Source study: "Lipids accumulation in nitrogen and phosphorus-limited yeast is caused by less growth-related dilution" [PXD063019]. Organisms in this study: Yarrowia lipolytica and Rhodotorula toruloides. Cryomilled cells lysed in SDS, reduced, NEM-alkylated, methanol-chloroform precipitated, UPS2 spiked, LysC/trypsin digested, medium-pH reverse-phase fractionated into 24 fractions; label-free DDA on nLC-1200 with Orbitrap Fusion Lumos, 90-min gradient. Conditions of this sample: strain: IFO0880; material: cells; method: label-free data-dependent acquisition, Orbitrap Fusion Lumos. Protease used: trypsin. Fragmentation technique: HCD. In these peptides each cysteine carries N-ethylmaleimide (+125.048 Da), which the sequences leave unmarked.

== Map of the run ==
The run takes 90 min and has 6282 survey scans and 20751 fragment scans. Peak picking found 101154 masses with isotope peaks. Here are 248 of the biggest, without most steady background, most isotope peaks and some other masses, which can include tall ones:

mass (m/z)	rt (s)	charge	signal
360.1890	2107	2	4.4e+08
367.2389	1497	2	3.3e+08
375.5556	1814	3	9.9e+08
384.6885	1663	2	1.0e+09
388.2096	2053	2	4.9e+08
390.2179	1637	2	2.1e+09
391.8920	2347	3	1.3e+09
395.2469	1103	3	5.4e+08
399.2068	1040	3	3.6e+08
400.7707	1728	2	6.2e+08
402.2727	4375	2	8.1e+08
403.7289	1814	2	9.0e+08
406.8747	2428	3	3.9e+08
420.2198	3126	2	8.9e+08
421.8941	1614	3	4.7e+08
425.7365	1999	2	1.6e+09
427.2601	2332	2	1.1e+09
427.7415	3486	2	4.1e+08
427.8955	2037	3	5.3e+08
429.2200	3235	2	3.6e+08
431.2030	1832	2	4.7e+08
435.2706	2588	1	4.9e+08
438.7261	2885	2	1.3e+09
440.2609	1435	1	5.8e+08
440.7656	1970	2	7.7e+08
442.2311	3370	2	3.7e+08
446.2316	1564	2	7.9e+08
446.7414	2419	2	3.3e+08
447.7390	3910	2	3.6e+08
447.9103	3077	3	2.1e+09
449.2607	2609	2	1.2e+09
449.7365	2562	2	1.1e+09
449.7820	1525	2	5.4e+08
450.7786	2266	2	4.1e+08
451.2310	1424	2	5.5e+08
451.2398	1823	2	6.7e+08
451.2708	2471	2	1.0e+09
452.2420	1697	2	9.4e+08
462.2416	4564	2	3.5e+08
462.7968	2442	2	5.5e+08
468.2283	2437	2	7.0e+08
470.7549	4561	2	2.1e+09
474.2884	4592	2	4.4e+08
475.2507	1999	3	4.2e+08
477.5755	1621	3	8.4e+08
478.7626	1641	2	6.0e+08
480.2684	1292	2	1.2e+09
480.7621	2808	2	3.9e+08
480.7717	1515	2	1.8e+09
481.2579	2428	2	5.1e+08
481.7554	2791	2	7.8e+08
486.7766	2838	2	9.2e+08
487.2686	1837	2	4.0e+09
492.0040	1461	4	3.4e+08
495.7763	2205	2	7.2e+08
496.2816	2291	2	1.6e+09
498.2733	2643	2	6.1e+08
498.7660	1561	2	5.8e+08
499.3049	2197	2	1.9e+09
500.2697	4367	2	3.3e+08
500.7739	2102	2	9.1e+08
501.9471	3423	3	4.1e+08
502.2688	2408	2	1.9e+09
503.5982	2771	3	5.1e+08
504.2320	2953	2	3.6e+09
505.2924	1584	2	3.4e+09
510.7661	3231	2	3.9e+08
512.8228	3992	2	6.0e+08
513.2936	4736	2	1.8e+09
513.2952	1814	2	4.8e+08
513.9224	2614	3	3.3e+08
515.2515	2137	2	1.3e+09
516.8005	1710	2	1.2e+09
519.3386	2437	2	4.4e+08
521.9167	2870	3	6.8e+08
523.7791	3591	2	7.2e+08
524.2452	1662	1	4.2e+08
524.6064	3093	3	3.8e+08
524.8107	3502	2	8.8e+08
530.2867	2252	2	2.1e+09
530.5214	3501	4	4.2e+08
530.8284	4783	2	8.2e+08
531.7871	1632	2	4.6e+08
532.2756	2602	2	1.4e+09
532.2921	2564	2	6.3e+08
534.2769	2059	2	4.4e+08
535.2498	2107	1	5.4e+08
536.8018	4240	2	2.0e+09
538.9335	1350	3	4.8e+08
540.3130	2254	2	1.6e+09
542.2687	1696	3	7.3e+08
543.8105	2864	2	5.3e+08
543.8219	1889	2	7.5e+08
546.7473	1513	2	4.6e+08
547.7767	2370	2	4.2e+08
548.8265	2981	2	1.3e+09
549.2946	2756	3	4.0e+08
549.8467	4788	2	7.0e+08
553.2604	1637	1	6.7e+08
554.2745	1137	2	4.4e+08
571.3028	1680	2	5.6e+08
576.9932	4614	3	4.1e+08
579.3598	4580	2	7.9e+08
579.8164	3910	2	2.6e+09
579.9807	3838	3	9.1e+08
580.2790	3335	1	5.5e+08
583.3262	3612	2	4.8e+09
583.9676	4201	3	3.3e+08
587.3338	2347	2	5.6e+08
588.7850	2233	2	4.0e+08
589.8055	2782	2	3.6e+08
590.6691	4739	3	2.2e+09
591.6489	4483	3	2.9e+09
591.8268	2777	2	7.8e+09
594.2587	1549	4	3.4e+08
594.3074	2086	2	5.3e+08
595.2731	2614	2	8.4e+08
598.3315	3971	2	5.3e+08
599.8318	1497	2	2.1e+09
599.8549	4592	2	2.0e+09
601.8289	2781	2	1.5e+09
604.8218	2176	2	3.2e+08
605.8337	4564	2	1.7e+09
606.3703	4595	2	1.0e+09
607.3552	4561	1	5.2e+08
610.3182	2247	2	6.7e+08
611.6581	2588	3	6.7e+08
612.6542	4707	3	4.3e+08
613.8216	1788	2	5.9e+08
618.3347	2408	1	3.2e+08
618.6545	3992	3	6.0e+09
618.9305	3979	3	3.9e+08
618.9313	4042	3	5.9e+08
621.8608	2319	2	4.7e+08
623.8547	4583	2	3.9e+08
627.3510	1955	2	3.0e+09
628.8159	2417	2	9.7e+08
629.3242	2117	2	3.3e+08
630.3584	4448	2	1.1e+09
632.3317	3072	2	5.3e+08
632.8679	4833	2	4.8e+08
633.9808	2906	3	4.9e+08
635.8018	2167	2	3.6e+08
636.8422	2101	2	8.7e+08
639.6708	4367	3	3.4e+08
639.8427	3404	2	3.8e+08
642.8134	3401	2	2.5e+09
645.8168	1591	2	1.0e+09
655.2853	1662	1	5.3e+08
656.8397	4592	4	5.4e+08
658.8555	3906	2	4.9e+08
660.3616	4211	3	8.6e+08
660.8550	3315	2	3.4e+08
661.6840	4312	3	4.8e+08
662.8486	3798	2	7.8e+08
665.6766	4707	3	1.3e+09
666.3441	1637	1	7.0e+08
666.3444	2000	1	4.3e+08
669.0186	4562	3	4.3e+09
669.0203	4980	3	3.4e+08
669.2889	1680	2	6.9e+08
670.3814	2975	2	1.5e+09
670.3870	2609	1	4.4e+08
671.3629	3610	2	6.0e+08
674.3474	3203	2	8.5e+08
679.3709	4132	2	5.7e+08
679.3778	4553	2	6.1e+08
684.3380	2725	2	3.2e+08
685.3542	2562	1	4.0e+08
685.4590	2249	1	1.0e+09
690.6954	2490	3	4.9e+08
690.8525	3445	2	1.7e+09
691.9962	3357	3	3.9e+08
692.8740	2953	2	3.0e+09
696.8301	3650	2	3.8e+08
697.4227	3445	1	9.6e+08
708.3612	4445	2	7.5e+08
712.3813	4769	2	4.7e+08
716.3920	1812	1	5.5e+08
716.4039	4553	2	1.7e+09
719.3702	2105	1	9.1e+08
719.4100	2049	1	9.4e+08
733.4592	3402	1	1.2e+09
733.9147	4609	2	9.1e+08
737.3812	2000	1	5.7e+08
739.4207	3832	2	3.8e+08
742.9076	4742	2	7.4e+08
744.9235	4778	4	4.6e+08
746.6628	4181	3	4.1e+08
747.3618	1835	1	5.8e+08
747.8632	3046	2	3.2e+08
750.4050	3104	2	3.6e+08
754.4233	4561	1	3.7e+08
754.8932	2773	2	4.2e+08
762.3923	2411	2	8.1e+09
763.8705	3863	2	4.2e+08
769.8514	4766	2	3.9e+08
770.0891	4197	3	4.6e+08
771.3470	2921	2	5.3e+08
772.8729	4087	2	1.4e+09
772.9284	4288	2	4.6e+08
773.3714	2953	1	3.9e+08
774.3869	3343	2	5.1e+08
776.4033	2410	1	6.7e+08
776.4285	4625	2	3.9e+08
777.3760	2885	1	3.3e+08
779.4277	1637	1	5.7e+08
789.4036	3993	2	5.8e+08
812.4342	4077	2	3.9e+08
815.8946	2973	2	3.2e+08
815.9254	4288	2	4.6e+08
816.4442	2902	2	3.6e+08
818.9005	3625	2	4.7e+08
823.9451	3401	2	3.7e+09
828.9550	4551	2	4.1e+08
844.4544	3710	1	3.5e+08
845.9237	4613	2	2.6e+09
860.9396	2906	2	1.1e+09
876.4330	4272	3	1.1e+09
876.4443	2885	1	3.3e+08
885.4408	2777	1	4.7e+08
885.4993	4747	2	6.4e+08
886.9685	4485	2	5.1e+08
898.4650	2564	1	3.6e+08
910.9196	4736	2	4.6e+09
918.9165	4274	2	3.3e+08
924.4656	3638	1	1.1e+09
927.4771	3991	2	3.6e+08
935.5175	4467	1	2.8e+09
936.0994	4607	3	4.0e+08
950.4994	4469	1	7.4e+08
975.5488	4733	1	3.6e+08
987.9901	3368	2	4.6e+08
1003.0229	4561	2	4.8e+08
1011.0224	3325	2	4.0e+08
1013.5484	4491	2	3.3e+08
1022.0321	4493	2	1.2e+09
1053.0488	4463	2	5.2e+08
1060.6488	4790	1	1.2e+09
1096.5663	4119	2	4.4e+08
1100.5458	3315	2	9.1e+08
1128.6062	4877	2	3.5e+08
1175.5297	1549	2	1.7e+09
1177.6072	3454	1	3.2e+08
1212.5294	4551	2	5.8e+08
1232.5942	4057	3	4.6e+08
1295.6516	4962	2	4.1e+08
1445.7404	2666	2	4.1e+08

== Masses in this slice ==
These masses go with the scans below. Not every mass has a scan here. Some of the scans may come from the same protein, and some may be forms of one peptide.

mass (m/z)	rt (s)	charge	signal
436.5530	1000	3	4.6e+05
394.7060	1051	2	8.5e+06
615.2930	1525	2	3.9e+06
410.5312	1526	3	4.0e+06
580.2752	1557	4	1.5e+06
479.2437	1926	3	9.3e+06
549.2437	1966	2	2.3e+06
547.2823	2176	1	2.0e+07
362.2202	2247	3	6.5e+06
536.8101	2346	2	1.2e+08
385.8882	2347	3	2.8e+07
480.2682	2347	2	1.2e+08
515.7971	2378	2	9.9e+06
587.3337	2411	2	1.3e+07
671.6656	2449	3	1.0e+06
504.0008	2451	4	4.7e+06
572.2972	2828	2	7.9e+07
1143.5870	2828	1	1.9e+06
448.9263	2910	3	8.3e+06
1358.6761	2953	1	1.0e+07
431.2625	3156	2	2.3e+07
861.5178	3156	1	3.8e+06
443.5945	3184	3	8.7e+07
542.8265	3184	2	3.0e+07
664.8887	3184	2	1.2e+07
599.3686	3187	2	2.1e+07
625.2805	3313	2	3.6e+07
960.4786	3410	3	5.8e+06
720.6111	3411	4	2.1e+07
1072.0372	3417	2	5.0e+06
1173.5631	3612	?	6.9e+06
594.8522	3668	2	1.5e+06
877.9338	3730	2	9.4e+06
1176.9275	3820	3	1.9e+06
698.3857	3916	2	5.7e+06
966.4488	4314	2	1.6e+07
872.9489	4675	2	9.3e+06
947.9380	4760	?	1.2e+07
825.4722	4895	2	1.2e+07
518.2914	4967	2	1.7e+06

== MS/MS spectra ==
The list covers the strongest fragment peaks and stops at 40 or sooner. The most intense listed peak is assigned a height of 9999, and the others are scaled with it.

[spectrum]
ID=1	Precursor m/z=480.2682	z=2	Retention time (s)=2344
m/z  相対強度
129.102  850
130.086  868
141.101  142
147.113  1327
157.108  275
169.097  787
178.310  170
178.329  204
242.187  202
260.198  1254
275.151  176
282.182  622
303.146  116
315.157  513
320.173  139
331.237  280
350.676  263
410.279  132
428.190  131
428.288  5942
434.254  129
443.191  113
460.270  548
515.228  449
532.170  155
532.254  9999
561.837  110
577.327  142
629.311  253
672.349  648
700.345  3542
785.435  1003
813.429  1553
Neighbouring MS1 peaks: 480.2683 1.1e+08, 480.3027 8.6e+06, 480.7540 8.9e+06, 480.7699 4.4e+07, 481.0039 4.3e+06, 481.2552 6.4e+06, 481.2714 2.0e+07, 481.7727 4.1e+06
Ions assigned:
147.113  y1
260.198  y2
331.237  y3
428.288  y4
320.173  b2
532.254  b4
629.311  b5
315.157  b5++
700.345  b6
350.676  b6++
813.429  b7
129.102  y1-H2O
130.086  y1-NH3
242.187  y2-H2O
410.279  y4-H2O
303.146  b2-NH3
515.228  b4-NH3
672.349  a6
785.435  a7
141.101  internal PA-CO
169.097  internal PA
282.182  internal PAI
Best candidate: RYPDPAIK (99%)
From: 40S ribosomal protein S4 (AAT19DRAFT_8696, A0A2T0AHZ5)

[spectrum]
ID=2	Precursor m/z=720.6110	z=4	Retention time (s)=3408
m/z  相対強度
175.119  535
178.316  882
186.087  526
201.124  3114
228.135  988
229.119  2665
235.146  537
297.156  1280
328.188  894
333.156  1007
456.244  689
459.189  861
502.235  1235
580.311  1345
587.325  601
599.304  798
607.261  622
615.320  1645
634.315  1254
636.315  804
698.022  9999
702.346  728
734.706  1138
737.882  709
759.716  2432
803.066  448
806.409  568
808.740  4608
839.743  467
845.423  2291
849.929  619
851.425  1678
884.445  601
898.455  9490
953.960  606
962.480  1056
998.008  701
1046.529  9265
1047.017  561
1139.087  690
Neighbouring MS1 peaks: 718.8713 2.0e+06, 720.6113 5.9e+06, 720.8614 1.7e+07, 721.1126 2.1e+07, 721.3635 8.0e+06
Ions assigned:
175.119  y1
580.311  y10++
737.882  y13++
806.409  y14++
849.929  y15++
898.455  y16++
599.304  y16+++
962.480  y17++
998.008  y18++
1046.529  y19++
698.022  y19+++
759.716  y21+++
808.740  y22+++
851.425  y23+++
884.445  y24+++
229.119  b2
328.188  b3
456.244  b4
953.960  b18++
201.124  a2
186.087  internal GQ
228.135  internal VQ
297.156  internal QPA
333.156  internal QFG
Best candidate: DLVQFGQPAQPSHSLDGEREEVVVSR (99%)
From: RNA ligase (FGENESH: predicted gene_10.141, A0A0K3CKH5)

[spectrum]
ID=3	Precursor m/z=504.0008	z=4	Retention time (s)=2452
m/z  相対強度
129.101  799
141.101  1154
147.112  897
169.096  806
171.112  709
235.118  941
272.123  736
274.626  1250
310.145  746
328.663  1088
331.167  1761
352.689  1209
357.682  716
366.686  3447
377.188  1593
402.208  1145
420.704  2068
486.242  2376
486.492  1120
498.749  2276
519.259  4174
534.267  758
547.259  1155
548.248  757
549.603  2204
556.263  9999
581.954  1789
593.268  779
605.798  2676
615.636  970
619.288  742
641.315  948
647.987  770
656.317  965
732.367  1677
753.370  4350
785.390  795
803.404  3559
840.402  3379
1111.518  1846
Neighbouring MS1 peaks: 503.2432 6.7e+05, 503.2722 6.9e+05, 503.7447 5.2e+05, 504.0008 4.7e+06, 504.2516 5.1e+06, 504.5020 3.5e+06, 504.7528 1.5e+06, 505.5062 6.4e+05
Ions assigned:
147.112  y1
519.259  y5
656.317  y6
328.663  y6++
753.370  y7
377.188  y7++
840.402  y8
420.704  y8++
498.749  y10++
1111.518  y11
556.263  y11++
605.798  y12++
641.315  y13++
549.603  y16+++
581.954  y17+++
615.636  y18+++
647.987  y19+++
169.096  b2
619.288  b6
310.145  b6++
732.367  b7
366.686  b7++
803.404  b8
402.208  b8++
129.101  y1-H2O
547.259  y11-H2O++
486.242  b5-H2O
357.682  b7-H2O++
785.390  b8-H2O
141.101  a2
171.112  internal AV
235.118  internal PH
272.123  internal VN[Deamidated]G
534.267  internal PHDLA
548.248  internal PTPHD
Best candidate: APTPHDLAVN[Deamidated]GVSPHPSGMK (99%)
From: Proteophosphoglycan ppg4 (FGENESH: predicted gene_3.141, A0A0K3C804)

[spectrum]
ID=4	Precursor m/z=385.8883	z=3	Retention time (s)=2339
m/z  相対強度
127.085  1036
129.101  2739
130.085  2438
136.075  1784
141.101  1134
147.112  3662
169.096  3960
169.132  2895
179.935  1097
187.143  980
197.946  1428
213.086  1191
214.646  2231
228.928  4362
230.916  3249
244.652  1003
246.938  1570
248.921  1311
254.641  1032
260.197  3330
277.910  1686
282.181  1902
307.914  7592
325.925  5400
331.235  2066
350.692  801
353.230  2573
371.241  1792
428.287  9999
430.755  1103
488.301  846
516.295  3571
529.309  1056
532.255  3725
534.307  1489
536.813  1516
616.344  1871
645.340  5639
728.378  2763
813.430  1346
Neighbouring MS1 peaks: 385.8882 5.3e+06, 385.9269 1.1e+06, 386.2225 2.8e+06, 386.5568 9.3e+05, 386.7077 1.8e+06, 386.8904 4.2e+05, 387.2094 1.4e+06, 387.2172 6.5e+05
Compared with scan 1, this peptide measures about 196.12 Da heavier. The two peak together, so the shorter may have broken off the longer in the ion source. The peaks in common include that scan's y1, y2, y3 and y4. Moved by the same mass: scan 1's b2 to 516.295 (b4 here), b4 to 728.378 (b6 here).
Ions assigned:
147.112  y1
260.197  y2
331.235  y3
428.287  y4
214.646  y4++
536.813  y9++
353.230  b3
516.295  b4
728.378  b6
129.101  y1-H2O
130.085  y1-NH3
169.132  a2
488.301  a4
282.181  internal PAI
532.255  internal RYPD
136.075  imm(Y)
Best candidate: T[Dehydrated]IRYPDPAIK (75%) / TIRYPD[Dehydrated]PAIK (15%)
Too few site-determining ions to place the modification firmly.
From: 40S ribosomal protein S4 (AAT19DRAFT_8696, A0A2T0AHZ5)

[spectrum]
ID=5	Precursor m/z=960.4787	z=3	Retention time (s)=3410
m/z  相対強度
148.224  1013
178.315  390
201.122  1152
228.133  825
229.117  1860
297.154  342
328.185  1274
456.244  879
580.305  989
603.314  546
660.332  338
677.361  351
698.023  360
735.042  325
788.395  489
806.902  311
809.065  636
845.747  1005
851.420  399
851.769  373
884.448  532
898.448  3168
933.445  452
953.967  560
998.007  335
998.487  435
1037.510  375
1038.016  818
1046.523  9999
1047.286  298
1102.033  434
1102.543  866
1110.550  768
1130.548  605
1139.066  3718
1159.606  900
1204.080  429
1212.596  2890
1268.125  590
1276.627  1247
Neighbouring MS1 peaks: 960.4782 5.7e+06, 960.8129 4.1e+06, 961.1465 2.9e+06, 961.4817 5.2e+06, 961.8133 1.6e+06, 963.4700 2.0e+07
The same neutral mass as scan 2, at another charge and at about the same time. Recurring here: that scan's b3, b4, y10++, y16++, y18++, y19++, y23+++ and y24+++.
Ions assigned:
1159.606  y10
580.305  y10++
898.448  y16++
998.007  y18++
1046.523  y19++
1110.550  y20++
1139.066  y21++
1212.596  y22++
1276.627  y23++
851.420  y23+++
884.448  y24+++
229.117  b2
328.185  b3
456.244  b4
603.314  b5
660.332  b6
788.395  b7
1037.510  y19-H2O++
1038.016  y19-NH3++
1102.033  y20-NH3++
1130.548  y21-NH3++
1204.080  y22-NH3++
1268.125  y23-NH3++
201.122  a2
228.133  internal VQ
297.154  internal QPA
1102.543  y20-NH3++ M+1
Best candidate: DLVQFGQPAQPSHSLDGEREEVVVSR (90%)
From: RNA ligase (FGENESH: predicted gene_10.141, A0A0K3CKH5)

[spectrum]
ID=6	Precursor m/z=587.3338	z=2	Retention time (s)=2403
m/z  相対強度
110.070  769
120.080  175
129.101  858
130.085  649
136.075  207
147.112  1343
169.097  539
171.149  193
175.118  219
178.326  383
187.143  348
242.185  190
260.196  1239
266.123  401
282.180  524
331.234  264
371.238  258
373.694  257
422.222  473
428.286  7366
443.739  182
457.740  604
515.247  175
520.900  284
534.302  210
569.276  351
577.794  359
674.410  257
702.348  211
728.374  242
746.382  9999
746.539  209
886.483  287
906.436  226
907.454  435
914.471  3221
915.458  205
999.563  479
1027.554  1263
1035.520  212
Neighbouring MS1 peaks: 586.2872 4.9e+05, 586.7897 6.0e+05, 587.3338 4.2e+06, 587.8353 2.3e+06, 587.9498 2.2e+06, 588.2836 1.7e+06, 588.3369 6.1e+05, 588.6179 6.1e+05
Relative to scan 1, the neutral mass is about 214.13 Da heavier. The peaks in common include scan 1's y1, y2, y3 and y4. Shifted by that mass, divided by the ion's charge: that scan's b2 to 534.302 (b4 here), b4 to 746.382 (b6 here), b5++ to 422.222 (b7++ here), b6 to 914.471 (b8 here), b6++ to 457.740 (b8++ here).
Ions assigned:
147.112  y1
260.196  y2
331.234  y3
428.286  y4
371.238  b3
534.302  b4
746.382  b6
373.694  b6++
422.222  b7++
914.471  b8
457.740  b8++
1027.554  b9
129.101  y1-H2O
130.085  y1-NH3
242.185  y2-H2O
728.374  b6-H2O
187.143  a2
999.563  a9
169.097  internal PA
282.180  internal PAI
136.075  imm(Y)
Best candidate: TIRYPDPAIK (99%)
From: 40S ribosomal protein S4 (AAT19DRAFT_8696, A0A2T0AHZ5)

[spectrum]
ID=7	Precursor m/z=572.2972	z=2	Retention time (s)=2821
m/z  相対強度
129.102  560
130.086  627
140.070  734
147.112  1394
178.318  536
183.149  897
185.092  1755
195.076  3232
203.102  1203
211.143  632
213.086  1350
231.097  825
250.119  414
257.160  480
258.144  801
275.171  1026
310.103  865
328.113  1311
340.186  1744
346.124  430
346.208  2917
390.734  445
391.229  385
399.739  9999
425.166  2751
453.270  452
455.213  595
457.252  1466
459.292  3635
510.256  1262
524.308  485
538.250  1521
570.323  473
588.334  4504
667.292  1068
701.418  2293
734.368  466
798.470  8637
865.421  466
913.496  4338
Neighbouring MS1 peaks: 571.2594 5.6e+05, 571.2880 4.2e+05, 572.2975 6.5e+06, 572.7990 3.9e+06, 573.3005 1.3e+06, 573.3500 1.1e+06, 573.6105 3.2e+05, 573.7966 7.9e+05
Ions assigned:
147.112  y1
275.171  y2
346.208  y3
459.292  y4
588.334  y5
701.418  y6
798.470  y7
399.739  y7++
913.496  y8
457.252  y8++
231.097  b2
346.124  b3
129.102  y1-H2O
130.086  y1-NH3
257.160  y2-H2O
258.144  y2-NH3
570.323  y5-H2O
390.734  y7-H2O++
391.229  y7-NH3++
213.086  b2-H2O
328.113  b3-H2O
425.166  b4-H2O
538.250  b5-H2O
667.292  b6-H2O
203.102  a2
183.149  internal PL-CO
211.143  internal PL
340.186  internal PLE
453.270  internal PLEI
455.213  internal DPLE
524.308  internal PLEIA
Best candidate: ETDPLEIAQK (99%)
From: RNA polymerase, subunit omega/K/RPB6 (AAT19DRAFT_8421, A0A2T0AH67)

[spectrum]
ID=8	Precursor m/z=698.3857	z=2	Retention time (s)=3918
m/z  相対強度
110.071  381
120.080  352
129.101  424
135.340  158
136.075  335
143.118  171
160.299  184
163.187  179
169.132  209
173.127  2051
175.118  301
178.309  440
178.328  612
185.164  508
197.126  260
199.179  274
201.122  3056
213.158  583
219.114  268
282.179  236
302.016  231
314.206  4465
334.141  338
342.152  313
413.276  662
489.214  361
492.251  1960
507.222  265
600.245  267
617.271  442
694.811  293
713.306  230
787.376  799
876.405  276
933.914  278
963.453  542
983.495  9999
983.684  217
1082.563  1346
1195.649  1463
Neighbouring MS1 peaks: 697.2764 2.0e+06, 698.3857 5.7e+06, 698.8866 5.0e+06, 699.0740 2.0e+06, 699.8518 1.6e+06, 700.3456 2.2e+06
Ions assigned:
489.214  y4
617.271  y5
787.376  y7
983.495  y9
492.251  y9++
1082.563  y10
1195.649  y11
201.122  b2
314.206  b3
413.276  b4
129.101  y1-H2O
600.245  y5-NH3
173.127  a2
169.132  internal VP-CO
185.164  internal VI-CO
197.126  internal VP
213.158  internal VI
Best candidate: TVIVPVAVQGCGK (99%)
From: RNA ligase (FGENESH: predicted gene_10.141, A0A0K3CKH5)

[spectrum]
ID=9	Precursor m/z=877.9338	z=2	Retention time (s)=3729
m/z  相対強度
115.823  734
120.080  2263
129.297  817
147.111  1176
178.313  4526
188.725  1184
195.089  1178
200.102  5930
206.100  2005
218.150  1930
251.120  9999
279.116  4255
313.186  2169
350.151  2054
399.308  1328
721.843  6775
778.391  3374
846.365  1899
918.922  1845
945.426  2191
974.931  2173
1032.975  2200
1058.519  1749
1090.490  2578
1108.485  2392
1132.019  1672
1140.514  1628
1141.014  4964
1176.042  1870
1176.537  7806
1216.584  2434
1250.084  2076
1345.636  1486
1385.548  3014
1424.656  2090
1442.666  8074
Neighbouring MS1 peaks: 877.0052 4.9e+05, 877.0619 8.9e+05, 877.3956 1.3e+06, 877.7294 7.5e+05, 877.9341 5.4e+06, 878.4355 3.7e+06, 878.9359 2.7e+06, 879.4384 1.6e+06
Ions assigned:
147.111  y1
846.365  y6
945.426  y7
1058.519  y8
1216.584  y10
1345.636  y11
1442.666  y12
721.843  y12++
778.391  y13++
200.102  b2
313.186  b3
1424.656  y12-H2O
Best candidate: AQLPEGTIVCNVEEK (99%)
From: 60S ribosomal protein L2 (FGENESH: predicted gene_1.22, A0A061BIG9)

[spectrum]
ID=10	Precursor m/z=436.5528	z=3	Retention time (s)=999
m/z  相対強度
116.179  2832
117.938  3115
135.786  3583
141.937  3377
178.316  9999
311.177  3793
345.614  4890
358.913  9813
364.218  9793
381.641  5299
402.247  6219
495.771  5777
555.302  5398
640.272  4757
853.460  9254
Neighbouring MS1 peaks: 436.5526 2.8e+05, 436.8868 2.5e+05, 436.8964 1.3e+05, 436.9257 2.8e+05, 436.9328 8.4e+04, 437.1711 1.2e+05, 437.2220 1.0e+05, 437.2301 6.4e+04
Ions assigned:
402.247  y3
555.302  y4
853.460  y8
495.771  y9++
640.272  b7
Best candidate: STEHGGAIH[Oxidation]QVR (40%)
From: RNA ligase (FGENESH: predicted gene_10.141, A0A0K3CKH5), if the peptide is right

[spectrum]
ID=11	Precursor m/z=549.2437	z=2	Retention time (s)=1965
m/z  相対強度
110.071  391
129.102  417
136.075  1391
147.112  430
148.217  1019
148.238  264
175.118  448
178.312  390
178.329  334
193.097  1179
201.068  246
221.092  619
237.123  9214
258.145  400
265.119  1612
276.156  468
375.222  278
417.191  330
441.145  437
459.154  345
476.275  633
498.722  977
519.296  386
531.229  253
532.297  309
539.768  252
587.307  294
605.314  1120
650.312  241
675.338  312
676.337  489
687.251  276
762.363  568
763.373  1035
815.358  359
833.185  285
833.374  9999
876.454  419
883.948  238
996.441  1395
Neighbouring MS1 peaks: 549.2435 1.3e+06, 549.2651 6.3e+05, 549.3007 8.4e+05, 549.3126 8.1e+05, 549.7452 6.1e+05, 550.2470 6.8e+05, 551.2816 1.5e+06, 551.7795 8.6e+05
Ions assigned:
147.112  y1
276.156  y2
375.222  y3
476.275  y4
605.314  y5
833.374  y6
417.191  y6++
996.441  y7
498.722  y7++
265.119  b2
129.102  y1-H2O
258.145  y2-H2O
587.307  y5-H2O
815.358  y6-H2O
237.123  a2
441.145  internal CET-H2O
459.154  internal CET
136.075  imm(Y)
Best candidate: TYCETVEK (99%)
From: RNA ligase (FGENESH: predicted gene_10.141, A0A0K3CKH5)

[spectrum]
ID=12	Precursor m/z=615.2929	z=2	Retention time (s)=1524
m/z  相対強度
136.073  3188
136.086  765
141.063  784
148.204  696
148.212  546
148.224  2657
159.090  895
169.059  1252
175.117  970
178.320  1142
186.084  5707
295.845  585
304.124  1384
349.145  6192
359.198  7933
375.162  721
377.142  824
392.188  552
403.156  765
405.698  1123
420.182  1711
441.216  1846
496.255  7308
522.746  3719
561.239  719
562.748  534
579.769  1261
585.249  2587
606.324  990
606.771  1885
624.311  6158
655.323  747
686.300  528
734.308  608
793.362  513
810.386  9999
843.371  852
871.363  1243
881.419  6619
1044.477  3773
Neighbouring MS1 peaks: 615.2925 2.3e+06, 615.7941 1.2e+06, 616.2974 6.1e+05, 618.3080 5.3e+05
Ions assigned:
175.117  y1
359.198  y3
496.255  y4
624.311  y5
810.386  y6
405.698  y6++
881.419  y7
441.216  y7++
1044.477  y8
522.746  y8++
579.769  y9++
186.084  b2
349.145  b3
420.182  b4
734.308  b6
871.363  b7
793.362  y6-NH3
169.059  b2-NH3
403.156  b4-NH3
392.188  a4
843.371  a7
606.771  parent-NH3++
136.073  imm(Y)
159.090  imm(W)
Best candidate: ANYAWQHPSR (99%)
From: BY PROTMAP: gi|342319718|gb|EGU11665.1| DnaJ domain containing protein [Rhodotorula glutinis ATCC 204091] (FGENESH: predicted gene_6.372, A0A0K3CCW0)

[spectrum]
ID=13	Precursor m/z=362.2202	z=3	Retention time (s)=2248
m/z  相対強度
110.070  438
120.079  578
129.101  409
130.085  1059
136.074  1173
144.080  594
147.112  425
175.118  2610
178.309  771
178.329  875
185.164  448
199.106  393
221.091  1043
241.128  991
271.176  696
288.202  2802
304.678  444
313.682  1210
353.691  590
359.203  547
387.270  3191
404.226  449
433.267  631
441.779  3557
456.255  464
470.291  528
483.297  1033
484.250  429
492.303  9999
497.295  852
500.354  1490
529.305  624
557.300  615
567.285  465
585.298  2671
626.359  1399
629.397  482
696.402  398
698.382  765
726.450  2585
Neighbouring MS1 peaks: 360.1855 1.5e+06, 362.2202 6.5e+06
Ions assigned:
175.118  y1
288.202  y2
387.270  y3
500.354  y4
629.397  y5
726.450  y6
441.779  y7++
492.303  y8++
359.203  b3
456.255  b4
585.298  b5
698.382  b6
271.176  y2-NH3
433.267  y7-NH3++
483.297  y8-H2O++
567.285  b5-H2O
557.300  a5
484.250  internal TRPE
Best candidate: TTRPELVLR (99%)
From: Eukaryotic translation initiation factor 3 subunit A (TIF32, A0A2T0A436)

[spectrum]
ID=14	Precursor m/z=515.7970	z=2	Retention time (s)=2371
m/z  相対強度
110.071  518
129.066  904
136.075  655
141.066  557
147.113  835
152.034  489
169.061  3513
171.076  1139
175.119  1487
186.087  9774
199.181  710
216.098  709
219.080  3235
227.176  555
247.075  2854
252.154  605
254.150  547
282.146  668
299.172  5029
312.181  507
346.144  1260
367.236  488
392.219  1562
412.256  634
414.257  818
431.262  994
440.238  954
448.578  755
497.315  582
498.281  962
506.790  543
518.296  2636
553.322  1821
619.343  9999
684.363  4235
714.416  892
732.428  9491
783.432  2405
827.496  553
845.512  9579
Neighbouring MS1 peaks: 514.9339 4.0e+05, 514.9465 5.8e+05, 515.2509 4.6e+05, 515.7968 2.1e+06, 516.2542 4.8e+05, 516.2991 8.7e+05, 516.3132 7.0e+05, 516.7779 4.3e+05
Ions assigned:
147.113  y1
431.262  y4
518.296  y5
619.343  y6
732.428  y7
845.512  y8
186.087  b2
299.172  b3
412.256  b4
714.416  y7-H2O
827.496  y8-H2O
414.257  y8-H2O++
169.061  b2-NH3
282.146  b3-NH3
506.790  parent-H2O++
199.181  internal LL-CO
227.176  internal LL
Best candidate: GQLLTSGNLK (99%)
From: Proteophosphoglycan ppg4 (FGENESH: predicted gene_3.141, A0A0K3C804)

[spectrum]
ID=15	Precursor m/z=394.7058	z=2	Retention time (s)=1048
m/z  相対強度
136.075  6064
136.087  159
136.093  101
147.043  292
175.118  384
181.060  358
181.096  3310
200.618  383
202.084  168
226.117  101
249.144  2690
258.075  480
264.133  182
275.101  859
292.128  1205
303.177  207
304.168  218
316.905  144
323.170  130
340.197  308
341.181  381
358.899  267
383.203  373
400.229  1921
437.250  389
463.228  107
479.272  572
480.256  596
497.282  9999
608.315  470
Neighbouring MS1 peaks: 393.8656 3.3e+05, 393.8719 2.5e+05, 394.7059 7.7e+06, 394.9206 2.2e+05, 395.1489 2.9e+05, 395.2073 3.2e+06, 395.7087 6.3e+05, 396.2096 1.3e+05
Ions assigned:
175.118  y1
303.177  y3
400.229  y4
200.618  y4++
497.282  y5
249.144  y5++
292.128  b2
383.203  y4-NH3
480.256  y5-NH3
608.315  y6-NH3
275.101  b2-NH3
264.133  a2
226.117  internal QP
323.170  internal QPP
136.075  imm(Y)
Best candidate: YQPPGAR (98%)
From: Eukaryotic translation initiation factor 3 subunit A (TIF32, A0A2T0A436)

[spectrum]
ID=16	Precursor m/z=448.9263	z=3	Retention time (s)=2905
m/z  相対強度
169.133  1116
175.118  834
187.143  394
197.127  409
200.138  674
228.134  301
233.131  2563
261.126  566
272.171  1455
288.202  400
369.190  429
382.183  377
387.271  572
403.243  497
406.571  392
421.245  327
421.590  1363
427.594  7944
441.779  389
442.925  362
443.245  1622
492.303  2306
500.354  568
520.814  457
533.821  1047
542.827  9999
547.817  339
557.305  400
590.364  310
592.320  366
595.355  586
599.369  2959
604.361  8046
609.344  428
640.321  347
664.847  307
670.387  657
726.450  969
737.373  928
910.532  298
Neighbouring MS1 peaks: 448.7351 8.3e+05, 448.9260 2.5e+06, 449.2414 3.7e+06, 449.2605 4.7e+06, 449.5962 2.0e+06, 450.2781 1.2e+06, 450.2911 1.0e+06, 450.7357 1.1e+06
Relative to scan 13, the neutral mass is about 260.12 Da heavier. Shared peaks include that scan's y1, y2, y3, y4, y6, y7++ and y8++.
Ions assigned:
175.118  y1
288.202  y2
387.271  y3
500.354  y4
726.450  y6
441.779  y7++
492.303  y8++
542.827  y9++
599.369  y10++
261.126  b2
533.821  y9-H2O++
590.364  y10-H2O++
197.127  b2-CH4SO
233.131  a2
427.594  parent-CH4SO+++
442.925  parent-H2O+++
Best candidate: M[Oxidation]LTTRPELVLR (99%)
From: Eukaryotic translation initiation factor 3 subunit A (TIF32, A0A2T0A436)

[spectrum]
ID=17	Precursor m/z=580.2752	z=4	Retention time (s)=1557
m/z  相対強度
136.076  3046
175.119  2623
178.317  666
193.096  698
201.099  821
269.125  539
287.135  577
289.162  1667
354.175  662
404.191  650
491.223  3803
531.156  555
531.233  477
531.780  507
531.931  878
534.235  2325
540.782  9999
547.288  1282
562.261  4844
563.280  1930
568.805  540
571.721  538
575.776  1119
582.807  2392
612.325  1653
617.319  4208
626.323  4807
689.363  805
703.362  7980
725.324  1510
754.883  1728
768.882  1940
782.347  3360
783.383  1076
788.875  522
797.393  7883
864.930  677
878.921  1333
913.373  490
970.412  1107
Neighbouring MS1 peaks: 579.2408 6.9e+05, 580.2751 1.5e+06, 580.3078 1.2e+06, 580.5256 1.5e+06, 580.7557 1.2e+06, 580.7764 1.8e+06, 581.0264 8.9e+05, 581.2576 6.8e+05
Ions assigned:
175.119  y1
289.162  y3
404.191  y4
491.223  y5
562.261  y6
725.324  y7
782.347  y8
970.412  y10
534.235  y11++
547.288  b10++
582.807  b11++
626.323  b12++
703.362  b14++
768.882  b15++
797.393  b16++
531.931  b16+++
878.921  b17++
617.319  b12-H2O++
788.875  b16-NH3++
575.776  parent-H2O++++
136.076  imm(Y)
Best candidate: RRPGHPGYTAASPGMGYASDGGR (99%)
From: BY PROTMAP: gi|342319718|gb|EGU11665.1| DnaJ domain containing protein [Rhodotorula glutinis ATCC 204091] (FGENESH: predicted gene_6.372, A0A0K3CCW0)

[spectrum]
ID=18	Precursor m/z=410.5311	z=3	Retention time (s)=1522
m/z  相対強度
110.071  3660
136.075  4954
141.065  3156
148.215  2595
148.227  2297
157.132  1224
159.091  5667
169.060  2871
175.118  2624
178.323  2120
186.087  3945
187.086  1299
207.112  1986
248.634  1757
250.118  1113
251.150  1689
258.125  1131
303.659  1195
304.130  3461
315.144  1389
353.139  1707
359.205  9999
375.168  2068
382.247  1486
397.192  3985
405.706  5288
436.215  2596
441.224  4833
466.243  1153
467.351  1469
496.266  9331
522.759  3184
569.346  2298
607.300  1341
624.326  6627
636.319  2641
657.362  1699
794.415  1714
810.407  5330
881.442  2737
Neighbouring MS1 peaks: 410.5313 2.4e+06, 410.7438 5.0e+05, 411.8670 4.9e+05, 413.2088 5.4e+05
The same neutral mass as scan 12, at another charge and at about the same time. Recurring here: that scan's b2, y1, y3, y4, y5, y6++, y7++ and y8++.
Ions assigned:
175.118  y1
359.205  y3
496.266  y4
248.634  y4++
624.326  y5
810.407  y6
405.706  y6++
881.442  y7
441.224  y7++
522.759  y8++
186.087  b2
607.300  y5-NH3
303.659  y5-H2O++
397.192  y6-NH3++
169.060  b2-NH3
258.125  internal AW
315.144  internal WQ
110.071  imm(H)
136.075  imm(Y)
159.091  imm(W)
Best candidate: ANYAWQHPSR (99%)
From: BY PROTMAP: gi|342319718|gb|EGU11665.1| DnaJ domain containing protein [Rhodotorula glutinis ATCC 204091] (FGENESH: predicted gene_6.372, A0A0K3CCW0)

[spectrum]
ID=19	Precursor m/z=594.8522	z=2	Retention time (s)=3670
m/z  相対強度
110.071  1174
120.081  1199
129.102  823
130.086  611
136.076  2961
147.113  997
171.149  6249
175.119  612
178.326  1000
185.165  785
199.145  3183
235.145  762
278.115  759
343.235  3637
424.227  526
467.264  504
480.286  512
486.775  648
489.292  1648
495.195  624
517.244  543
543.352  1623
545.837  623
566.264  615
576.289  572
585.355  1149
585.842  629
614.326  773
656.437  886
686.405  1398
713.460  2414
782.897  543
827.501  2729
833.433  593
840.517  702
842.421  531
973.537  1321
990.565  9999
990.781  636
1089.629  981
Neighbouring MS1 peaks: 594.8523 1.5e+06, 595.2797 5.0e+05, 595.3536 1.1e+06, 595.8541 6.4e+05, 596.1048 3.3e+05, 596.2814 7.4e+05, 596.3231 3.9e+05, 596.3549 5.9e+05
Ions assigned:
147.113  y1
343.235  y3
543.352  y5
656.437  y6
713.460  y7
827.501  y8
990.565  y9
1089.629  y10
199.145  b2
129.102  y1-H2O
130.086  y1-NH3
973.537  y9-NH3
171.149  a2
278.115  internal YN
136.076  imm(Y)
Best candidate: VVYNGISIPVK (99%)
From: Mesa protein (FGENESH: predicted gene_2.238, A0A0K3C8L6)

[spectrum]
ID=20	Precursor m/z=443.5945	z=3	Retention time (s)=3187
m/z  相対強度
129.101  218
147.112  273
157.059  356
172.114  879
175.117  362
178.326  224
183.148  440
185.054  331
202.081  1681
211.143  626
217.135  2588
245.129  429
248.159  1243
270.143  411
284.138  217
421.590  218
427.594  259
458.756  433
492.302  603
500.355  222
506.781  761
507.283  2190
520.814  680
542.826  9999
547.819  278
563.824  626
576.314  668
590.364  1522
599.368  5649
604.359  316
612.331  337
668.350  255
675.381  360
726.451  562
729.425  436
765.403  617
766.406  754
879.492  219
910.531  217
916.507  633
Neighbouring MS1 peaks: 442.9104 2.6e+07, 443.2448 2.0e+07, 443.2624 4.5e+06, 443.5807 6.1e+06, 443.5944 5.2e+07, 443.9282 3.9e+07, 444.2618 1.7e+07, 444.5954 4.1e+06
Compared with scan 16, the neutral mass is about 16.00 Da lighter. The peaks in common include scan 16's y1, y4, y6, y8++, y9++ and y10++. Shifted by that mass: that scan's b2 to 245.129.
Ions assigned:
175.117  y1
500.355  y4
726.451  y6
492.302  y8++
542.826  y9++
599.368  y10++
245.129  b2
590.364  y10-H2O++
217.135  a2
Best candidate: MLTTRPELVLR (99%)
From: Eukaryotic translation initiation factor 3 subunit A (TIF32, A0A2T0A436)

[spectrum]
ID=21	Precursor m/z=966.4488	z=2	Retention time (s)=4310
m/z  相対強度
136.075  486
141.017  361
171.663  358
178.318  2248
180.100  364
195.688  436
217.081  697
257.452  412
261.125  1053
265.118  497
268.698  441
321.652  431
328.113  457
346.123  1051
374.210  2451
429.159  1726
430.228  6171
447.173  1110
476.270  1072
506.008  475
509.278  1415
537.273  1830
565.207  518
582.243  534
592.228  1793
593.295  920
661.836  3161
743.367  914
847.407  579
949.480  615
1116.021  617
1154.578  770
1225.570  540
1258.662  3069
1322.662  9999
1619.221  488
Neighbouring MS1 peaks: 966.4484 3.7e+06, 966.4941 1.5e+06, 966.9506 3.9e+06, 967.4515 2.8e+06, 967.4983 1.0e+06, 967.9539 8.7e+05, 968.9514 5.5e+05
Ions assigned:
476.270  y4
1154.578  y10
1322.662  y12
661.836  y12++
743.367  y13++
217.081  b2
346.123  b3
447.173  b4
1258.662  y12-CH4SO
328.113  b3-H2O
429.159  b4-H2O
592.228  b5-H2O
261.125  internal YP
265.118  internal TY
136.075  imm(Y)
Best candidate: TDETYPAGFM[Oxidation]DVISIEK (90%)
From: 40S ribosomal protein S4 (AAT19DRAFT_8696, A0A2T0AHZ5)

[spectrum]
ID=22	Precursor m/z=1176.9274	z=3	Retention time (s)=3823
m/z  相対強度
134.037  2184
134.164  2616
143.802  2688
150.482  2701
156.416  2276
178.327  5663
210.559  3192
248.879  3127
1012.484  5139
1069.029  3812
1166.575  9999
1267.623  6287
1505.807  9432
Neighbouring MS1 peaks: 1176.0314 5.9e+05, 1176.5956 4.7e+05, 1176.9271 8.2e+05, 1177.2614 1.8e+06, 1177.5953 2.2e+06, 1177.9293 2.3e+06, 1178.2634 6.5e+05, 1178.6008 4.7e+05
Ions assigned:
1166.575  y11
1267.623  y12
1012.484  y20++
1069.029  y21++
1505.807  b13
Best candidate: INYSRPYQLSVAIPSGQNSSVTPSPQPSPVDSR (60%)
From: Proteophosphoglycan ppg4 (FGENESH: predicted gene_3.141, A0A0K3C804), if the peptide is right

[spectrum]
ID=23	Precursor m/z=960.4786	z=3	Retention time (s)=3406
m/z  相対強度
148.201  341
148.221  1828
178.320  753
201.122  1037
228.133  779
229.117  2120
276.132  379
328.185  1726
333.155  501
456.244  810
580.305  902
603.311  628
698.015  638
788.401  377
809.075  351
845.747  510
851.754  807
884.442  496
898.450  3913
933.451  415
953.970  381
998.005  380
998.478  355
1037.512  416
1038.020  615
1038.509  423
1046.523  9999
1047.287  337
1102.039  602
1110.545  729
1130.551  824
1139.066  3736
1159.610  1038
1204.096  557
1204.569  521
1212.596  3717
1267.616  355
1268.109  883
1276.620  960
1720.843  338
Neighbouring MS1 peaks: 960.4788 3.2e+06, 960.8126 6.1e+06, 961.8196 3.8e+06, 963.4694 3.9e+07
The same precursor as scan 5 and at about the same time. The peaks in common include that scan's y16++, y18++, y19++, y20++, y21++, y22++, y23++ and y24+++.
Ions assigned:
1159.610  y10
580.305  y10++
898.450  y16++
998.005  y18++
1046.523  y19++
1110.545  y20++
1139.066  y21++
1212.596  y22++
1276.620  y23++
884.442  y24+++
229.117  b2
328.185  b3
456.244  b4
603.311  b5
788.401  b7
1720.843  b16
953.970  y17-NH3++
1037.512  y19-H2O++
1038.020  y19-NH3++
1102.039  y20-NH3++
1130.551  y21-NH3++
1204.096  y22-NH3++
1267.616  y23-H2O++
1268.109  y23-NH3++
201.122  a2
228.133  internal VQ
276.132  internal QF
333.155  internal QFG
Best candidate: DLVQFGQPAQPSHSLDGEREEVVVSR (90%)
From: RNA ligase (FGENESH: predicted gene_10.141, A0A0K3CKH5)

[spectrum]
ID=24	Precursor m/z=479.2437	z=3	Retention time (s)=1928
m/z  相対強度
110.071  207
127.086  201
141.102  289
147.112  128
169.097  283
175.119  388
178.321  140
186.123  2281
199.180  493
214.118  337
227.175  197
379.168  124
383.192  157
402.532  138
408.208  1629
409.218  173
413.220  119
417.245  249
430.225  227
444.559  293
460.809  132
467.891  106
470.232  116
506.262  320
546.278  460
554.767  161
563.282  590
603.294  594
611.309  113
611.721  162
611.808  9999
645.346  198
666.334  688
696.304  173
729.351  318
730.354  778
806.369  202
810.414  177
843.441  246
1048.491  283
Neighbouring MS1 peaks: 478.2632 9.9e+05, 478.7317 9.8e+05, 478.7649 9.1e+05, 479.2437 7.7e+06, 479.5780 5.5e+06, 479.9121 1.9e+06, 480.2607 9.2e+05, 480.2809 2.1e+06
Ions assigned:
175.119  y1
417.245  y3
413.220  y6++
506.262  y7++
563.282  y8++
611.808  y9++
408.208  y9+++
214.118  b2
554.767  y8-NH3++
603.294  y9-NH3++
186.123  a2
806.369  internal PNWHRD
110.071  imm(H)
Best candidate: NVPNWHRDLER (99%)
From: GTP-binding nuclear protein (AAT19DRAFT_8534, A0A061AIQ2)

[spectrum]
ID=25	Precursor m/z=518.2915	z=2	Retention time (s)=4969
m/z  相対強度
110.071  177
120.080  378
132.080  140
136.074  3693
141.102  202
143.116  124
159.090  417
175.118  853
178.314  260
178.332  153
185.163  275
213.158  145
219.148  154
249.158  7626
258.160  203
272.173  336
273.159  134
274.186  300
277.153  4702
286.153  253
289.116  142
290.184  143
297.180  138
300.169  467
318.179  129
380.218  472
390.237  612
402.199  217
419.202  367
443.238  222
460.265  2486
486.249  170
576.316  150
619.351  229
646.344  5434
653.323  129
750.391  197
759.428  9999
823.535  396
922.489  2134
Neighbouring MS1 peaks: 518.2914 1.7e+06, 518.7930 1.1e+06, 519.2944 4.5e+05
Ions assigned:
175.118  y1
274.186  y2
460.265  y3
646.344  y4
759.428  y5
380.218  y5++
922.489  y6
277.153  b2
390.237  b3
576.316  b4
443.238  y3-NH3
249.158  a2
258.160  internal WV-CO
272.173  internal LW-CO
286.153  internal WV
300.169  internal LW
486.249  internal LWW
136.074  imm(Y)
159.090  imm(W)
Best candidate: LYLWWVR (95%)
From: RNA ligase (FGENESH: predicted gene_10.141, A0A0K3CKH5)

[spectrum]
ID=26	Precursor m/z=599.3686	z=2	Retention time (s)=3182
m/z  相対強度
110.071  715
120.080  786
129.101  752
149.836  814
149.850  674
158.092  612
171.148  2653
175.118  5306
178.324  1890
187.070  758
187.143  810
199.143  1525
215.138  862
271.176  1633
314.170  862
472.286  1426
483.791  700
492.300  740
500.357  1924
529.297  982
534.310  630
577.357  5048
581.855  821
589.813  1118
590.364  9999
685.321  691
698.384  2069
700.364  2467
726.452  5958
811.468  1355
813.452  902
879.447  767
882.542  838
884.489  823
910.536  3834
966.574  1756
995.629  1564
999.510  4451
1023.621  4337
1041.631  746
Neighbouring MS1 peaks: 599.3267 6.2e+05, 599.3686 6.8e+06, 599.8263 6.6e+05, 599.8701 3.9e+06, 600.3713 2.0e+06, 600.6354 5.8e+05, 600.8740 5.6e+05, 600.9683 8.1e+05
Relative to scan 13, the neutral mass is about 113.08 Da heavier. The peaks in common include that scan's y1, y4, y6 and y8++. Shifted by that mass: that scan's b3 to 472.286 (b4 here), b5 to 698.384 (b6 here), b6 to 811.468 (b7 here).
Ions assigned:
175.118  y1
500.357  y4
726.452  y6
882.542  y7
492.300  y8++
215.138  b2
472.286  b4
698.384  b6
811.468  b7
910.536  b8
1023.621  b9
158.092  y1-NH3
271.176  y2-NH3
966.574  y8-NH3
483.791  y8-NH3++
534.310  y9-NH3++
187.143  a2
995.629  a9
590.364  parent-H2O++
Best candidate: LTTRPELVLR (99%)
From: Eukaryotic translation initiation factor 3 subunit A (TIF32, A0A2T0A436)

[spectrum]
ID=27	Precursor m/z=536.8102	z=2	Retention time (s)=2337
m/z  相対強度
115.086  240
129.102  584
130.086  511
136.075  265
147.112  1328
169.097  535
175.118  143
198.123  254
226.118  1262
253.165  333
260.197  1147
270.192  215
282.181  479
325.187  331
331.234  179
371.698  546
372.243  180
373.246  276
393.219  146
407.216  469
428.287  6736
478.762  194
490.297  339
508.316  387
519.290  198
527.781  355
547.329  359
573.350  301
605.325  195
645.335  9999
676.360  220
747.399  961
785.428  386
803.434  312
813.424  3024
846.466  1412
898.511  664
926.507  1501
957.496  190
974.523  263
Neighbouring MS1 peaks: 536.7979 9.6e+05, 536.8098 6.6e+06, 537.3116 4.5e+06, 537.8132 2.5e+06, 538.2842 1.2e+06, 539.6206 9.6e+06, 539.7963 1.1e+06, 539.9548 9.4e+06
Relative to scan 6, this peptide measures about 101.05 Da lighter. Shared peaks include scan 6's y1, y2, y3 and y4. Moved by the same mass, divided by the ion's charge: scan 6's b3 to 270.192 (b2 here), b6 to 645.335 (b5 here), b7++ to 371.698 (b6++ here), b8 to 813.424 (b7 here), b8++ to 407.216 (b7++ here).
Ions assigned:
147.112  y1
260.197  y2
331.234  y3
428.287  y4
803.434  y7
270.192  b2
645.335  b5
371.698  b6++
813.424  b7
407.216  b7++
926.507  b8
129.102  y1-H2O
130.086  y1-NH3
253.165  b2-NH3
785.428  a7
898.511  a8
169.097  internal PA
282.181  internal PAI
136.075  imm(Y)
Best candidate: IRYPDPAIK (99%)
From: 40S ribosomal protein S4 (AAT19DRAFT_8696, A0A2T0AHZ5)

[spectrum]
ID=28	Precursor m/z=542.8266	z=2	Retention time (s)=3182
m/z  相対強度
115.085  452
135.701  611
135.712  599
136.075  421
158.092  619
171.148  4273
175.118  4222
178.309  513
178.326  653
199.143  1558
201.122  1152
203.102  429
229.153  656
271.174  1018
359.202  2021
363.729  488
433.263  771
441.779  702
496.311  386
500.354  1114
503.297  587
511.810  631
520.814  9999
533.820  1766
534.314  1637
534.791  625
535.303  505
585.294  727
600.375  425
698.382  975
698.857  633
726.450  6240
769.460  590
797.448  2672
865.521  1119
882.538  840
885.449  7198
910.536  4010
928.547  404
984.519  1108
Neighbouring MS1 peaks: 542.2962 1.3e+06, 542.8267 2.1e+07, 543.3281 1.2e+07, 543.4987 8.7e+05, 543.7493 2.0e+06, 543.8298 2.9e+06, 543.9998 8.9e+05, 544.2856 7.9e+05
The same neutral mass as scan 13, at another charge, but 16 min later. Recurring here: that scan's b3, b5, b6, y1, y4, y6 and y7++.
Ions assigned:
175.118  y1
500.354  y4
726.450  y6
363.729  y6++
441.779  y7++
203.102  b2
359.202  b3
585.294  b5
698.382  b6
797.448  b7
910.536  b8
158.092  y1-NH3
271.174  y2-NH3
865.521  y7-NH3
433.263  y7-NH3++
769.460  a7
882.538  a8
533.820  parent-H2O++
534.314  parent-NH3++
Best candidate: TTRPELVLR (99%)
From: Eukaryotic translation initiation factor 3 subunit A (TIF32, A0A2T0A436)

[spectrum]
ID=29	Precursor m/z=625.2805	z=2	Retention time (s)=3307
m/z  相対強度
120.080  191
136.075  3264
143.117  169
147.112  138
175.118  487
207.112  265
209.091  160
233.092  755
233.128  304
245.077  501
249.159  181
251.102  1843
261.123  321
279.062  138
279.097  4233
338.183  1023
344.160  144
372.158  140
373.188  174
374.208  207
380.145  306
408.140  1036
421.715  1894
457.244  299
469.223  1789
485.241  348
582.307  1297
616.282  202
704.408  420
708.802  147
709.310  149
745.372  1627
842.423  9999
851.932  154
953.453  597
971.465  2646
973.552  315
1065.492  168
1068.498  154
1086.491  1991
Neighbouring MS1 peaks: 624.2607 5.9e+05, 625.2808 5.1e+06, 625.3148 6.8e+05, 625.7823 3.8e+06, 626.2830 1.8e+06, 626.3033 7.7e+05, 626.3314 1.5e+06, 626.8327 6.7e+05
Ions assigned:
175.118  y1
338.183  y2
469.223  y3
582.307  y4
745.372  y5
373.188  y5++
842.423  y6
421.715  y6++
971.465  y7
1086.491  y8
279.097  b2
408.140  b3
953.453  y7-H2O
251.102  a2
380.145  a3
616.282  parent-H2O++
233.128  internal PY-CO
245.077  internal DE
261.123  internal PY
374.208  internal PYL
136.075  imm(Y)
Best candidate: YDEPYLMYR (99%)
From: RNA ligase (FGENESH: predicted gene_10.141, A0A0K3CKH5)

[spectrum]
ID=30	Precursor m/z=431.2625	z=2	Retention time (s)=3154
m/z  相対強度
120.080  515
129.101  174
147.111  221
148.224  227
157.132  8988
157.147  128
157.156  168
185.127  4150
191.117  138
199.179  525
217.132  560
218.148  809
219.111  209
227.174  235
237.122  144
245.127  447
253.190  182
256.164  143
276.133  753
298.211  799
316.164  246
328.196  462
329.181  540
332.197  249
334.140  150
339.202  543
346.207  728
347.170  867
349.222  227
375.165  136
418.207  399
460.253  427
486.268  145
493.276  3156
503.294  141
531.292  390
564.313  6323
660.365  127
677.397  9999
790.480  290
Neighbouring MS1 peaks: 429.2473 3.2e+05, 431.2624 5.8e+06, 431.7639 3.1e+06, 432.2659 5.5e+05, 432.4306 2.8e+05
Ions assigned:
147.111  y1
218.148  y2
346.207  y3
493.276  y4
564.313  y5
677.397  y6
339.202  y6++
790.480  y7
185.127  b2
298.211  b3
129.101  y1-H2O
328.196  y3-H2O
329.181  y3-NH3
660.365  y6-NH3
157.132  a2
191.117  internal AF-CO
199.179  internal LL-CO
219.111  internal AF
227.174  internal LL
276.133  internal FQ
332.197  internal LAF
347.170  internal AFQ
418.207  internal AFQA
460.253  internal LAFQ
120.080  imm(F)
Best candidate: ALLAFQAK (99%)
From: BY PROTMAP: gi|472586485|gb|EMS24004.1| DNA-binding SAP domain containing protein [Rhodosporidium toruloides NP11] gi|647397889|emb|CDR41281.1| RHTO0S06e00276g1_1 [Rhodosporidium toruloides] (FGENESH: predicted gene_2.8, A0A0K3C7Z6)

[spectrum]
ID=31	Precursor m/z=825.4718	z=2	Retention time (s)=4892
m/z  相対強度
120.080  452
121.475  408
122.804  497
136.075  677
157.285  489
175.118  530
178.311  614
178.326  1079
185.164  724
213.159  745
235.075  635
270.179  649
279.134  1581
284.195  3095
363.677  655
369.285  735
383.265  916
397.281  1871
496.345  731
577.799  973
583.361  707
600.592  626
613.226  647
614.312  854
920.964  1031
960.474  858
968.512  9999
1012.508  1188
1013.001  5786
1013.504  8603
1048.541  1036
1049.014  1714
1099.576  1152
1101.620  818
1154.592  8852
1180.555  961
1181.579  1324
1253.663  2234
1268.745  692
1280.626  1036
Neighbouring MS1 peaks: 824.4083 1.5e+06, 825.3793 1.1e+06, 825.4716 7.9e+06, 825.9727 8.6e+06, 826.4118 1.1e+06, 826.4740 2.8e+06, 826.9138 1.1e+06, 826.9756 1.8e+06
Ions assigned:
175.118  y1
968.512  y9
1154.592  y10
577.799  y10++
1253.663  y11
213.159  b2
284.195  b3
397.281  b4
496.345  b5
185.164  a2
369.285  a4
383.265  internal VALV
Best candidate: LVALVWPTNSPSLPR (90%)
From: RNA ligase (FGENESH: predicted gene_10.141, A0A0K3CKH5)

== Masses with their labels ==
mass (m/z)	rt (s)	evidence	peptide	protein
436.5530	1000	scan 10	STEHGGAIH[Oxidation]QVR (only a guess)	RNA ligase (A0A0K3CKH5), if the peptide is right
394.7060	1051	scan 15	YQPPGAR	TIF32
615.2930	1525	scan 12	ANYAWQHPSR	BY PROTMAP: gi|342319718|gb|EGU11665.1| DnaJ domain containing protein [Rhodotorula glutinis ATCC 204091] (A0A0K3CCW0)
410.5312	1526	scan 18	ANYAWQHPSR	BY PROTMAP: gi|342319718|gb|EGU11665.1| DnaJ domain containing protein [Rhodotorula glutinis ATCC 204091] (A0A0K3CCW0)
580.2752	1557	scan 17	RRPGHPGYTAASPGMGYASDGGR	BY PROTMAP: gi|342319718|gb|EGU11665.1| DnaJ domain containing protein [Rhodotorula glutinis ATCC 204091] (A0A0K3CCW0)
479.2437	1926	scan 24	NVPNWHRDLER	GTP-binding nuclear protein (A0A061AIQ2)
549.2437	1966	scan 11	TYCETVEK	RNA ligase (A0A0K3CKH5)
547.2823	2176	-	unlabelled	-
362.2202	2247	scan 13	TTRPELVLR	TIF32
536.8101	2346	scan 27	IRYPDPAIK	40S ribosomal protein S4 (A0A2T0AHZ5)
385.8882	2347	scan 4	T[Dehydrated]IRYPDPAIK (site uncertain)	40S ribosomal protein S4 (A0A2T0AHZ5)
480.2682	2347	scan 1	RYPDPAIK	40S ribosomal protein S4 (A0A2T0AHZ5)
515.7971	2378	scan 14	GQLLTSGNLK	Proteophosphoglycan ppg4 (A0A0K3C804)
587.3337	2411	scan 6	TIRYPDPAIK	40S ribosomal protein S4 (A0A2T0AHZ5)
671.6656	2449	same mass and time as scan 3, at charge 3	APTPHDLAVN[Deamidated]GVSPHPSGMK	Proteophosphoglycan ppg4 (A0A0K3C804)
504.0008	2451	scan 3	APTPHDLAVN[Deamidated]GVSPHPSGMK	Proteophosphoglycan ppg4 (A0A0K3C804)
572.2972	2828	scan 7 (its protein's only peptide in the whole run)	ETDPLEIAQK	RNA polymerase, subunit omega/K/RPB6 (A0A2T0AH67) (rests on one peptide)
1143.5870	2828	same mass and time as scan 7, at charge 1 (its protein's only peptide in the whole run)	ETDPLEIAQK	RNA polymerase, subunit omega/K/RPB6 (A0A2T0AH67) (rests on one peptide)
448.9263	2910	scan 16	M[Oxidation]LTTRPELVLR	TIF32
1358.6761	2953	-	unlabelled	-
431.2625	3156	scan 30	ALLAFQAK	BY PROTMAP: gi|472586485|gb|EMS24004.1| DNA-binding SAP domain containing protein [Rhodosporidium toruloides NP11] gi|647397889|emb|CDR41281.1| RHTO0S06e00276g1_1 [Rhodosporidium toruloides] (A0A0K3C7Z6)
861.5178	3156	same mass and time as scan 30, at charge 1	ALLAFQAK	BY PROTMAP: gi|472586485|gb|EMS24004.1| DNA-binding SAP domain containing protein [Rhodosporidium toruloides NP11] gi|647397889|emb|CDR41281.1| RHTO0S06e00276g1_1 [Rhodosporidium toruloides] (A0A0K3C7Z6)
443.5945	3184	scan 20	MLTTRPELVLR	TIF32
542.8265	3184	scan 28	TTRPELVLR	TIF32
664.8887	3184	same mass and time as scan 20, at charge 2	MLTTRPELVLR	TIF32
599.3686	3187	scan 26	LTTRPELVLR	TIF32
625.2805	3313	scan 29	YDEPYLMYR	RNA ligase (A0A0K3CKH5)
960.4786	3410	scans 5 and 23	DLVQFGQPAQPSHSLDGEREEVVVSR	RNA ligase (A0A0K3CKH5)
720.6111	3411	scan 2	DLVQFGQPAQPSHSLDGEREEVVVSR	RNA ligase (A0A0K3CKH5)
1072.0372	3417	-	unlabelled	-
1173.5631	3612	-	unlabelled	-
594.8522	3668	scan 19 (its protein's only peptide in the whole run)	VVYNGISIPVK	Mesa protein (A0A0K3C8L6) (rests on one peptide)
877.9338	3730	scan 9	AQLPEGTIVCNVEEK	60S ribosomal protein L2 (A0A061BIG9)
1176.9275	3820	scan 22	INYSRPYQLSVAIPSGQNSSVTPSPQPSPVDSR (uncertain)	Proteophosphoglycan ppg4 (A0A0K3C804), if the peptide is right
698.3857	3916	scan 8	TVIVPVAVQGCGK	RNA ligase (A0A0K3CKH5)
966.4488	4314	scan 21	TDETYPAGFM[Oxidation]DVISIEK	40S ribosomal protein S4 (A0A2T0AHZ5)
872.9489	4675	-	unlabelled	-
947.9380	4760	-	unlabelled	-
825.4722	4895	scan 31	LVALVWPTNSPSLPR	RNA ligase (A0A0K3CKH5)
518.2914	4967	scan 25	LYLWWVR	RNA ligase (A0A0K3CKH5)

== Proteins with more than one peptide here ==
- Scans 1, 4, 6, 21 and 27: 4 peptides of 40S ribosomal protein S4 (AAT19DRAFT_8696, A0A2T0AHZ5). These scans cover residues 78-94 and 146-155 of its 264 residues.
- Scans 2, 5, 8, 11, 23, 25, 29 and 31: 6 peptides of RNA ligase (FGENESH: predicted gene_10.141, A0A0K3CKH5). These scans cover residues 21-46, 333-340, 378-386, 417-423, 484-496 and 570-584 of its 900 residues. Scan 10 may belong here too.
- Scans 3 and 14: 2 peptides of Proteophosphoglycan ppg4 (FGENESH: predicted gene_3.141, A0A0K3C804). These scans cover residues 591-600 and 1082-1101 of its 1248 residues. Scan 22 may belong here too.
- Scans 12, 17 and 18: 2 peptides of BY PROTMAP: gi|342319718|gb|EGU11665.1| DnaJ domain containing protein [Rhodotorula glutinis ATCC 204091] (FGENESH: predicted gene_6.372, A0A0K3CCW0). These scans cover residues 125-147 and 162-171 of its 291 residues.
- Scans 13, 15, 16, 20, 26 and 28: 4 peptides of Eukaryotic translation initiation factor 3 subunit A (TIF32, A0A2T0A436). These scans cover residues 1-11 and 1021-1027 of its 1070 residues.